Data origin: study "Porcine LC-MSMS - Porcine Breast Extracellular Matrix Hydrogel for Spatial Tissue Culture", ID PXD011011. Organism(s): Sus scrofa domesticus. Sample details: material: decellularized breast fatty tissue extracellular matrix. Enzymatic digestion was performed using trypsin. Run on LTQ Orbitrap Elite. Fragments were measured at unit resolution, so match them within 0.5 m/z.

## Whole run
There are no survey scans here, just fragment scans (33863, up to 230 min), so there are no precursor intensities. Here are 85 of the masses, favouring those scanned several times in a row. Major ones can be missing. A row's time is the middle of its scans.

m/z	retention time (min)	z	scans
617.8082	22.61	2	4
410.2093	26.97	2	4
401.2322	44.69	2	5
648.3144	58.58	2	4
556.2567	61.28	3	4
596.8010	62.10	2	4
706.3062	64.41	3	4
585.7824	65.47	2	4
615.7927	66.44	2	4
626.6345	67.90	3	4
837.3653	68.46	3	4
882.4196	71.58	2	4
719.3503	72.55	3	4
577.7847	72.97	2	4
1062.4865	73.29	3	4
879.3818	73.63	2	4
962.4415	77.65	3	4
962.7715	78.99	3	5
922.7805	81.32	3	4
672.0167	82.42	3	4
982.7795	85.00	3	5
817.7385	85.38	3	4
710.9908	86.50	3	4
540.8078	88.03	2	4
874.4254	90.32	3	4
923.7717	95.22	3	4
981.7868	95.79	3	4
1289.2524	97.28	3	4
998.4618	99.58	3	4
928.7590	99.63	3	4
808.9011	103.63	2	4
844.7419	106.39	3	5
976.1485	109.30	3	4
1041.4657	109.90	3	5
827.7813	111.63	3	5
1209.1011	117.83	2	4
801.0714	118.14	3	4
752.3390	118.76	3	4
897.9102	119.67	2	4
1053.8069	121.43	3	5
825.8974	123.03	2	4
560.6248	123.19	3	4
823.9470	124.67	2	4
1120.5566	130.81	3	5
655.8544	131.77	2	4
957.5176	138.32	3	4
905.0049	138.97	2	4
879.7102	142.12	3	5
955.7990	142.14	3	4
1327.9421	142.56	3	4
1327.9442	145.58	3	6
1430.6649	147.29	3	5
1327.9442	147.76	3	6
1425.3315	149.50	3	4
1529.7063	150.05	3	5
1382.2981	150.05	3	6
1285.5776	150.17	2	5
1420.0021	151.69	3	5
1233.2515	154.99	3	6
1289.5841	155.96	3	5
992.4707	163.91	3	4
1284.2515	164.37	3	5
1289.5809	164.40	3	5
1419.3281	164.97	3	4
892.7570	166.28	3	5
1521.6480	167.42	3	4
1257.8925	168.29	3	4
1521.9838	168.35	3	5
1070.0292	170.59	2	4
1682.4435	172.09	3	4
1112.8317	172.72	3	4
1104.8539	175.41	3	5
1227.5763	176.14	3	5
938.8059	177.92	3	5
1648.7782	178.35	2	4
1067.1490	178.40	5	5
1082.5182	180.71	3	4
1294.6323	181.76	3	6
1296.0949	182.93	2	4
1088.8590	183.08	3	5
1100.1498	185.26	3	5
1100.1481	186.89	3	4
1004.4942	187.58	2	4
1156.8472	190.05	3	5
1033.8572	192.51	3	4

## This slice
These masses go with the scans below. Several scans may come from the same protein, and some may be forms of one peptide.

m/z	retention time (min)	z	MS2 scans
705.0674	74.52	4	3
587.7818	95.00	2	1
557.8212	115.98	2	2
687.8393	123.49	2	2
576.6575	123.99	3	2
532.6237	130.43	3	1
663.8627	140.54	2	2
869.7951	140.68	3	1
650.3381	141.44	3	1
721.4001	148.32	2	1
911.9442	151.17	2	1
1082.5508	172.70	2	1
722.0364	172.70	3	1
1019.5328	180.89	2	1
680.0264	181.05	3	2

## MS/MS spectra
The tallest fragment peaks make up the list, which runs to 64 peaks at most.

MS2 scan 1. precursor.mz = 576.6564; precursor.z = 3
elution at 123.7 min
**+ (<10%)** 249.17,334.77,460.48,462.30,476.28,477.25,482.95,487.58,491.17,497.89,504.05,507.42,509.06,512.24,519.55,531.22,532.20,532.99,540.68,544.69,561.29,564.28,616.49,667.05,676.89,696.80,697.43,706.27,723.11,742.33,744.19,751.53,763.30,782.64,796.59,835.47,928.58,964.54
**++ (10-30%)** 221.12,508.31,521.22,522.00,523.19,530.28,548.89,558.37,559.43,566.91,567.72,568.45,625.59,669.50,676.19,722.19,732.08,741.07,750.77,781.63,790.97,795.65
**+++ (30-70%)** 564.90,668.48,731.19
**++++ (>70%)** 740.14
Call: FTSIRIDP[Oxidation]ITHRQK, 30%
Protein: Fatty acid synthase (A0A4X1U8L3), if the peptide is right
Explained peaks: 221.12 a2 | 249.17 b2 | 530.28 b9++ | 568.45 y4 | 696.80 y11++ | 740.14 y12++ | 790.97 y13++

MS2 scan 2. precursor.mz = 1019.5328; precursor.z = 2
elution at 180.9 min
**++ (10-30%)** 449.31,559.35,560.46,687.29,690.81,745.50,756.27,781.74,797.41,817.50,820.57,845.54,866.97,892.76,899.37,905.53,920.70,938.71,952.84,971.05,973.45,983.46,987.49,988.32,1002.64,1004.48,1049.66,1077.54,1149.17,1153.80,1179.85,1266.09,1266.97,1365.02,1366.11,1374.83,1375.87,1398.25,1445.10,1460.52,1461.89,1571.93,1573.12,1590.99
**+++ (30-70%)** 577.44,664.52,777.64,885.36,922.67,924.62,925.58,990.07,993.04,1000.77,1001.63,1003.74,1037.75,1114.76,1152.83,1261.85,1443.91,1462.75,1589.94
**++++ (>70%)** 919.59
Call: IASC[Carbamidomethyl]LEVLDLFLSQPHPV, 99%
Protein: Fatty acid synthase (A0A4X1U8L3)
Explained peaks: 449.31 y4 | 577.44 y5 | 664.52 y6 | 745.50 a7 | 777.64 y7 | 924.62 y8 | 925.58 y8 isotope | 1001.63 b9 | 1002.64 b9 isotope | 1037.75 y9 | 1114.76 b10 | 1152.83 y10 | 1153.80 y10 isotope | 1261.85 b11 | 1365.02 y12 | 1374.83 b12 | 1375.87 b12 isotope | 1443.91 b13-H2O | 1445.10 b13-H2O isotope | 1461.89 b13 | 1571.93 b14-H2O | 1573.12 b14-H2O isotope | 1589.94 b14 | 1590.99 b14 isotope

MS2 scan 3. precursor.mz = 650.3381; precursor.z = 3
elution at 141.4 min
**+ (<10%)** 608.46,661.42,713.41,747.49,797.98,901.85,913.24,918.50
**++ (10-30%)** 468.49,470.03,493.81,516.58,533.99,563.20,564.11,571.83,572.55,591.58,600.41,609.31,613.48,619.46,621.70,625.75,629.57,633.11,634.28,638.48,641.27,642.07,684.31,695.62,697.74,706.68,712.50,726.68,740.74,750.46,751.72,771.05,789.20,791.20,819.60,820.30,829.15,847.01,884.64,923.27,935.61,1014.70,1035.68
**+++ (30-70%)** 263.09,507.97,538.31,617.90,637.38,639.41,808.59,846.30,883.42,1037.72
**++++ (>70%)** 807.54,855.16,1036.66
Call: KLEVELGNMQGLVEDFK, 99%
Protein: Keratin, type II cytoskeletal 8 (KRT4, A0A8D0U081) (or a close relative)
Explained peaks: 468.49 y8++ | 507.97 b9++ | 533.99 y9++ | 538.31 y4 | 571.83 b10++ | 600.41 b11++ | 619.46 y11++ or y5-H2O | 637.38 y5 | 638.48 y5 isotope | 706.68 b13++ | 712.50 b6 | 713.41 b6 isotope | 740.74 y13++ | 750.46 y6 | 771.05 b14++ | 807.54 y7 | 808.59 y7 isotope | 883.42 b8 | 935.61 y8 | 1014.70 b9

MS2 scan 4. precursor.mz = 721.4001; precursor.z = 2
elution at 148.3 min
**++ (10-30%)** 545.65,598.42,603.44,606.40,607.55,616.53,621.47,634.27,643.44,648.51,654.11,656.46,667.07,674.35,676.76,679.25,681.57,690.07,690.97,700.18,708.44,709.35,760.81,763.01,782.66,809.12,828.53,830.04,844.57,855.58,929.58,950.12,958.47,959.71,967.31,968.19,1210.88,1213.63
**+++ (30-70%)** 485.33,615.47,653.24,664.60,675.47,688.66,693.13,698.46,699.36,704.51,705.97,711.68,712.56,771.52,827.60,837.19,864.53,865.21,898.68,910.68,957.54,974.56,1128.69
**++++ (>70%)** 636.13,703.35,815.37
Call: SLITEATQLGPVGGV, 55%
Protein: Fatty acid synthase (A0A4X1U8L3), if the peptide is right
Explained peaks: 485.33 y6 | 598.42 y7 | 615.47 b6 | 616.53 b6 isotope | 698.46 b7-H2O | 712.56 precursor-H2O++ | 827.60 y9 | 828.53 y9 isotope | 844.57 b8 | 898.68 y10 | 957.54 b9 | 958.47 b9 isotope | 1128.69 y12 | 1210.88 b12

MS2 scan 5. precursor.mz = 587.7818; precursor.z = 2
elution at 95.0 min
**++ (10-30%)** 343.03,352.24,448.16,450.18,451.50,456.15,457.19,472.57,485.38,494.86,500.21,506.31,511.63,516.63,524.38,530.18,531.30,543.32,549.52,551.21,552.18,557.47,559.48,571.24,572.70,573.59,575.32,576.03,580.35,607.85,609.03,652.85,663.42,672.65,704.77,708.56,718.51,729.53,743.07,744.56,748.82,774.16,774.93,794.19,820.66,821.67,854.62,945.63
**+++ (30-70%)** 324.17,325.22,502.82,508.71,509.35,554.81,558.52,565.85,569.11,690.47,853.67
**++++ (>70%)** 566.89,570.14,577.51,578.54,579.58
Call: ASYYIEC[Carbamidomethyl]IR, 99%
Protein: Fatty acid synthase (A0A4X1U8L3)
Explained peaks: 485.38 b4 | 577.51 y4 | 690.47 y5 | 853.67 y6 | 854.62 y6 isotope

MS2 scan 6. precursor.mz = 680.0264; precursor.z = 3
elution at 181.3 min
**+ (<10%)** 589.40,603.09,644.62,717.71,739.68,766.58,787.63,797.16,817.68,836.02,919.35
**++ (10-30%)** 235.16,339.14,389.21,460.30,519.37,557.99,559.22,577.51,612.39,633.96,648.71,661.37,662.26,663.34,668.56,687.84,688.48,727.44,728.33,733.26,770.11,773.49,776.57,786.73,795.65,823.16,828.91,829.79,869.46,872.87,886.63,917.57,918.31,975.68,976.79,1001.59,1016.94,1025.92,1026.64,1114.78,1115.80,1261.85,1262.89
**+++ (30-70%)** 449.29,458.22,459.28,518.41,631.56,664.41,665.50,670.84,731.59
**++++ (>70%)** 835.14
Same neutral mass as scan 2, in a different charge state and at about the same time. Recurring here: scan 2's b9, b10, b11, y4, y5 and y6.
Call: IASC[Carbamidomethyl]LEVLDLFLSQPHPV, 90%
Protein: Fatty acid synthase (A0A4X1U8L3)
Explained peaks: 449.29 y4 | 557.99 b10++ | 577.51 y5 | 631.56 b11++ | 664.41 y6 | 687.84 b12++ | 731.59 b13++ | 773.49 b7 | 786.73 b14-H2O++ | 835.14 b15-H2O++ | 886.63 b8 | 1001.59 b9 | 1114.78 b10 | 1115.80 b10 isotope | 1261.85 b11

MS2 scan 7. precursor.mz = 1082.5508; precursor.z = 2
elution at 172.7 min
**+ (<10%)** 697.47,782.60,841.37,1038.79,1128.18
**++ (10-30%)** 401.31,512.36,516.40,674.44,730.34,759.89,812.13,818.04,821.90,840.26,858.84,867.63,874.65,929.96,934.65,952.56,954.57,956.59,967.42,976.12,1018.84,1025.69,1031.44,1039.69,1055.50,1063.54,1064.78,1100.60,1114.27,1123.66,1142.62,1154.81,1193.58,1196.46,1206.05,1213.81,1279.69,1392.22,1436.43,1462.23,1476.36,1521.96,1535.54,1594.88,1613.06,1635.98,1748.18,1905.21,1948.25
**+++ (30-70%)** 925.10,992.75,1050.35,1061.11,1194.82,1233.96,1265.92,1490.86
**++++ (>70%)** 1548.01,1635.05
Call: DTVTISGPQAAMSEFLQQLK, 99%
Protein: Fatty acid synthase (A0A4X1U8L3)
Explained peaks: 512.36 b5-H2O | 516.40 y4 | 674.44 b7 | 697.47 y12++ | 818.04 y15++ | 874.65 y16++ | 925.10 y17++ | 952.56 b10-H2O | 992.75 y8 | 1123.66 y9 | 1154.81 b12-H2O | 1194.82 y10 | 1265.92 y11 | 1490.86 y13 | 1548.01 y14 | 1635.05 y15 | 1635.98 y15 isotope | 1748.18 y16 | 1905.21 b18 | 1948.25 y18

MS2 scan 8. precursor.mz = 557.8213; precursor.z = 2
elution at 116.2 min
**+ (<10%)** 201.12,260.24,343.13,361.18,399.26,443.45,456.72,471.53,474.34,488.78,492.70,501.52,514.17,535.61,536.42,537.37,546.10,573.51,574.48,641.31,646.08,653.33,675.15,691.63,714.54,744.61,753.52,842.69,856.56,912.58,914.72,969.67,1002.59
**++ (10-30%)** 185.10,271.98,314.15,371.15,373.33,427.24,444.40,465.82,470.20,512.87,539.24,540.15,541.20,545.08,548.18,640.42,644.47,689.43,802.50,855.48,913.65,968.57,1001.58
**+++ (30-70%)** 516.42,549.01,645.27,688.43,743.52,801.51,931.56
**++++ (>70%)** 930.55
Call: LAELEDALLK, 99%
Protein: IF rod domain-containing protein (A0A4X1W691)
Explained peaks: 185.10 b2 | 260.24 y2 | 314.15 b3 | 373.33 y3 | 399.26 a4 | 427.24 b4 | 444.40 y4 | 465.82 y8++ | 501.52 y9++ | 549.01 precursor-H2O++ | 653.33 b6-H2O | 688.43 y6 | 689.43 y6 isotope | 801.51 y7 | 802.50 y7 isotope | 855.48 b8 | 856.56 b8 isotope | 912.58 y8-H2O | 930.55 y8 | 931.56 y8 isotope | 968.57 b9 | 969.67 b9 isotope | 1001.58 y9 | 1002.59 y9 isotope

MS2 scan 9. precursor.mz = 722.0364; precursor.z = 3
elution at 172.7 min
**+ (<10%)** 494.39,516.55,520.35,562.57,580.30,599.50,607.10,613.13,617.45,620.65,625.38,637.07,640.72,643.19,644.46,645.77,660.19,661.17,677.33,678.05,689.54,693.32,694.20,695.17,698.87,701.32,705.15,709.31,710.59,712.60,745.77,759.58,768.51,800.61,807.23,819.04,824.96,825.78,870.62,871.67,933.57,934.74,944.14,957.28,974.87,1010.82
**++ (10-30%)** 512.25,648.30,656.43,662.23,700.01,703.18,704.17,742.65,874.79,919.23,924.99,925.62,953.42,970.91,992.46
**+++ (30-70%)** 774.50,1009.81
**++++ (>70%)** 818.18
The same neutral mass as scan 7, at another charge and at about the same time. Shared peaks include that scan's y8, y15++, y16++ and y17++.
Call: DTVTISGPQAAMSEFLQQLK, 99%
Protein: Fatty acid synthase (A0A4X1U8L3)
Explained peaks: 512.25 b5-H2O or b11-H2O++ | 617.45 b6 | 768.51 b15++ | 774.50 y14++ | 818.18 y15++ | 824.96 b16++ | 874.79 y16++ | 924.99 y17++ | 992.46 y8 | 1009.81 b19++

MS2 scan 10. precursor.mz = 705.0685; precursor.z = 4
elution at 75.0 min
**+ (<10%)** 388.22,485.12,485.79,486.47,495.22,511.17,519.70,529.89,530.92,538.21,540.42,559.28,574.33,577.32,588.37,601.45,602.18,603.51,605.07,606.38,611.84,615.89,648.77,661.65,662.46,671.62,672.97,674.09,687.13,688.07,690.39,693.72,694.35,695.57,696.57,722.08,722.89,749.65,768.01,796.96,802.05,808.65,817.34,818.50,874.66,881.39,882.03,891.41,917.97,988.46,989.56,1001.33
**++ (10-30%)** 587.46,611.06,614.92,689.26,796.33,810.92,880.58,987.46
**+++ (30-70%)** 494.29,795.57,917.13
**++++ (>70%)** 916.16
Call: no peptide assigned

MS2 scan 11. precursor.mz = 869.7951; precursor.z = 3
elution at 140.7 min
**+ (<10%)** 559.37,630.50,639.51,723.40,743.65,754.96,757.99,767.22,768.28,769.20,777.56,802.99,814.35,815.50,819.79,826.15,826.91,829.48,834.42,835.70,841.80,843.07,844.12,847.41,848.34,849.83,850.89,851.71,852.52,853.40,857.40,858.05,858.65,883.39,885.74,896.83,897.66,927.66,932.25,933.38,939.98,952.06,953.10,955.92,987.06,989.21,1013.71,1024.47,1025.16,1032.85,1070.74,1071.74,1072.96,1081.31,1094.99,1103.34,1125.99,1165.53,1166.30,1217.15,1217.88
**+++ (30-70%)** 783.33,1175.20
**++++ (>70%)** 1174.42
Call: MQPGESVLIHSGSGGVGQAAIAIALSR at M+1, 99%
Protein: Fatty acid synthase (A0A4X1U8L3)
Explained peaks: 743.65 y7 | 777.56 y25-H2O+++ or y25-NH3+++ | 783.33 y25+++ | 885.74 y9 | 1013.71 y10 | 1070.74 y11 | 1071.74 y11 isotope | 1174.42 y25++

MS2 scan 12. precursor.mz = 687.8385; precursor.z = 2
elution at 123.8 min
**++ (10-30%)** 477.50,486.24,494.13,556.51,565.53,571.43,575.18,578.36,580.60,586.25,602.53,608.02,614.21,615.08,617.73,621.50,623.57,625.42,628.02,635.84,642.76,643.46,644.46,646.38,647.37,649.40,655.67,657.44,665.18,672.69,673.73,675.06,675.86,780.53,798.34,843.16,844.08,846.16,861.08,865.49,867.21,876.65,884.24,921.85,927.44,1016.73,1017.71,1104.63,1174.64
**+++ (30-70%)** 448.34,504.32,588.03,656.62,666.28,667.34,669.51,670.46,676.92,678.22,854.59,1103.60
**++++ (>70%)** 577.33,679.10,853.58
Call: SLASYYIEC[Carbamidomethyl]IR, 99%
Protein: Fatty acid synthase (A0A4X1U8L3)
Explained peaks: 448.34 y3 | 504.32 b5-H2O | 577.33 y4 | 578.36 y4 isotope | 588.03 y9++ | 667.34 b6-H2O | 679.10 precursor-H2O++ | 780.53 b7-H2O | 853.58 y6 | 854.59 y6 isotope | 927.44 b8 | 1103.60 y8 | 1104.63 y8 isotope | 1174.64 y9

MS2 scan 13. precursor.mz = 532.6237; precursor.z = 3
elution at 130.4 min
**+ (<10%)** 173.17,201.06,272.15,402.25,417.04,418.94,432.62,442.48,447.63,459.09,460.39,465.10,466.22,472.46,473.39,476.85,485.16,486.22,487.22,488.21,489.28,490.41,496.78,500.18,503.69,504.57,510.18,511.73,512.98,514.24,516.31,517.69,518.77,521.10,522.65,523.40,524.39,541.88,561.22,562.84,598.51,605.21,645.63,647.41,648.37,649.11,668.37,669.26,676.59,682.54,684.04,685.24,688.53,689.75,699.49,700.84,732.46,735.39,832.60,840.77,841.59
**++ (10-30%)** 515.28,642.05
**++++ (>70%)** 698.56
Call: SILSIIHSC[Carbamidomethyl]LAEPR, 99%
Protein: Fatty acid synthase (A0A4X1U8L3)
Explained peaks: 173.17 a2 | 272.15 y2 | 485.16 y8++ | 514.24 b5 | 541.88 y9++ | 642.05 y11++ | 698.56 y12++

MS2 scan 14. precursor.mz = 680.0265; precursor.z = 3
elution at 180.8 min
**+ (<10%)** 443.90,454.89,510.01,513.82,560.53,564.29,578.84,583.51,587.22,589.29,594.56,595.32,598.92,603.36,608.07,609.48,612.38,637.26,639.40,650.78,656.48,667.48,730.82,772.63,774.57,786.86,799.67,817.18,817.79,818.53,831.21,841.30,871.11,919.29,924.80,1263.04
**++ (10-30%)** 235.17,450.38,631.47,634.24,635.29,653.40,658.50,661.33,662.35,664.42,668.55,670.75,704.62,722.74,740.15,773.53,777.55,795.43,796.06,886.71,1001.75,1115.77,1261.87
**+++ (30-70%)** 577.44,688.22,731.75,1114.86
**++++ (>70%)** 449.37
Same precursor as scan 6. The peaks in common include scan 6's b10, b11, b11++, b12++, b13++, y4, y5 and y6.
Call: IASC[Carbamidomethyl]LEVLDLFLSQPHPV, 90%
Protein: Fatty acid synthase (A0A4X1U8L3)
Explained peaks: 443.90 b8++ | 449.37 y4 | 450.38 y4 isotope | 577.44 y5 | 631.47 b11++ | 656.48 b6-H2O | 664.42 y6 | 688.22 b12++ | 722.74 b13-H2O++ | 731.75 b13++ | 773.53 b7 | 774.57 b7 isotope | 777.55 y7 | 886.71 b8 | 1001.75 b9 | 1114.86 b10 | 1115.77 b10 isotope | 1261.87 b11 | 1263.04 b11 isotope

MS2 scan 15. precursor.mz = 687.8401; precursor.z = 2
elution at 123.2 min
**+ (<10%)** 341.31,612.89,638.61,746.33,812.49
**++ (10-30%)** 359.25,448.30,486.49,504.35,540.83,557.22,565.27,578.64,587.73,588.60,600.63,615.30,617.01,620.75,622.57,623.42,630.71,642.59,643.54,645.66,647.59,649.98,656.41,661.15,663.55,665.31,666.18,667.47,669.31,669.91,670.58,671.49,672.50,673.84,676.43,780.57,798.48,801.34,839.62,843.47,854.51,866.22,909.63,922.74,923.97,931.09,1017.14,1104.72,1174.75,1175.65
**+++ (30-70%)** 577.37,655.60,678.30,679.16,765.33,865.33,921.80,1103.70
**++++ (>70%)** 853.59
The same precursor as scan 12. Shared peaks include scan 12's y3, y4, y6, y8 and y9.
Call: SLASYYIEC[Carbamidomethyl]IR, 99%
Protein: Fatty acid synthase (A0A4X1U8L3)
Explained peaks: 341.31 b4-H2O | 359.25 b4 | 448.30 y3 | 504.35 b5-H2O | 577.37 y4 | 667.47 b6-H2O | 679.16 precursor-H2O++ | 780.57 b7-H2O | 798.48 b7 | 853.59 y6 | 854.51 y6 isotope | 909.63 b8-H2O | 1103.70 y8 | 1104.72 y8 isotope | 1174.75 y9 | 1175.65 y9 isotope

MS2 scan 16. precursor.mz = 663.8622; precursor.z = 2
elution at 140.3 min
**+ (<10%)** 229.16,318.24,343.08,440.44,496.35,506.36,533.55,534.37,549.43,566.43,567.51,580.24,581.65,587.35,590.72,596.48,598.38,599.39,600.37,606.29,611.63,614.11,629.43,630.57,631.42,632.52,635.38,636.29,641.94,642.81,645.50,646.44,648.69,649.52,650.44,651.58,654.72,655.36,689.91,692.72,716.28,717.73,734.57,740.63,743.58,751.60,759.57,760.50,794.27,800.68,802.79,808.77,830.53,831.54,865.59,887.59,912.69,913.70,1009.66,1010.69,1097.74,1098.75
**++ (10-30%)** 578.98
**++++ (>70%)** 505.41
Call: GLFPPVEFPAPR, 99%
Protein: Fatty acid synthase (A0A4X1U8L3)
Explained peaks: 343.08 y3 | 505.41 y9++ | 578.98 y10++ | 587.35 y5 | 635.38 y11++ | 716.28 y6 | 912.69 y8 | 913.70 y8 isotope | 1009.66 y9 | 1010.69 y9 isotope

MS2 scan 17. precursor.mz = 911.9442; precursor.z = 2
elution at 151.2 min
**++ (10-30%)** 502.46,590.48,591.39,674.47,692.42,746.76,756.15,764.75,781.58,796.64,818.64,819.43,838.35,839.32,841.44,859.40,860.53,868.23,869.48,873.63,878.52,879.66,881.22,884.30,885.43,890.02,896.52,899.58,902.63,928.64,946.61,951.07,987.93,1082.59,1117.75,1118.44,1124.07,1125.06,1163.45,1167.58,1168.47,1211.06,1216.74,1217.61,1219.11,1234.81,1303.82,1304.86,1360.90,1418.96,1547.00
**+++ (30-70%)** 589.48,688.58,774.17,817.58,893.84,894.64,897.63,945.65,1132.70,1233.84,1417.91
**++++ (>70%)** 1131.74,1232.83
Call: FEEGGATWQEVSELLK, 99%
Protein: Fatty acid synthase (A0A4X1U8L3)
Explained peaks: 502.46 y4 | 589.48 y5 | 590.48 y5 isotope | 591.39 b6 | 674.47 b7-H2O | 688.58 y6 | 692.42 b7 | 774.17 y14++ | 817.58 y7 | 818.64 y7 isotope | 860.53 b8-H2O | 878.52 b8 | 928.64 y8-NH3 | 945.65 y8 | 946.61 y8 isotope | 1131.74 y9 | 1132.70 y9 isotope | 1216.74 b11-H2O | 1232.83 y10 | 1233.84 y10 isotope | 1303.82 y11 | 1360.90 y12 | 1417.91 y13 | 1418.96 y13 isotope | 1547.00 y14

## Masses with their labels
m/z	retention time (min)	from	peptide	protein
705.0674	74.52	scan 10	unknown	-
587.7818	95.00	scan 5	ASYYIEC[Carbamidomethyl]IR	Fatty acid synthase (A0A4X1U8L3)
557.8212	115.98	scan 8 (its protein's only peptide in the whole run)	LAELEDALLK	IF rod domain-containing protein (A0A4X1W691) (rests on one peptide)
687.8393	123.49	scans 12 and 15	SLASYYIEC[Carbamidomethyl]IR	Fatty acid synthase (A0A4X1U8L3)
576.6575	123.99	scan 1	FTSIRIDP[Oxidation]ITHRQK (only a guess)	Fatty acid synthase (A0A4X1U8L3), if the peptide is right
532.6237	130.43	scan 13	SILSIIHSC[Carbamidomethyl]LAEPR	Fatty acid synthase (A0A4X1U8L3)
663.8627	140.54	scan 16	GLFPPVEFPAPR	Fatty acid synthase (A0A4X1U8L3)
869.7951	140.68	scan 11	MQPGESVLIHSGSGGVGQAAIAIALSR at M+1	Fatty acid synthase (A0A4X1U8L3)
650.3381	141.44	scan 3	KLEVELGNMQGLVEDFK	KRT4 (or a close relative)
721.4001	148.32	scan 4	SLITEATQLGPVGGV (uncertain)	Fatty acid synthase (A0A4X1U8L3), if the peptide is right
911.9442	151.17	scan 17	FEEGGATWQEVSELLK	Fatty acid synthase (A0A4X1U8L3)
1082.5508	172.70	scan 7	DTVTISGPQAAMSEFLQQLK	Fatty acid synthase (A0A4X1U8L3)
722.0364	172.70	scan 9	DTVTISGPQAAMSEFLQQLK	Fatty acid synthase (A0A4X1U8L3)
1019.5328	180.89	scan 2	IASC[Carbamidomethyl]LEVLDLFLSQPHPV	Fatty acid synthase (A0A4X1U8L3)
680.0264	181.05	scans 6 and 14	IASC[Carbamidomethyl]LEVLDLFLSQPHPV	Fatty acid synthase (A0A4X1U8L3)

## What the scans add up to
- Scans 2, 5, 6, 7, 9, 11, 12, 13, 14, 15, 16 and 17: 8 peptides of Fatty acid synthase (A0A4X1U8L3). These scans cover residues 675-694, 842-853, 1693-1719, 1828-1843, 2116-2133, 2313-2323 and 2521-2534 of its 2540 residues. Scans 1 and 4 may belong here too.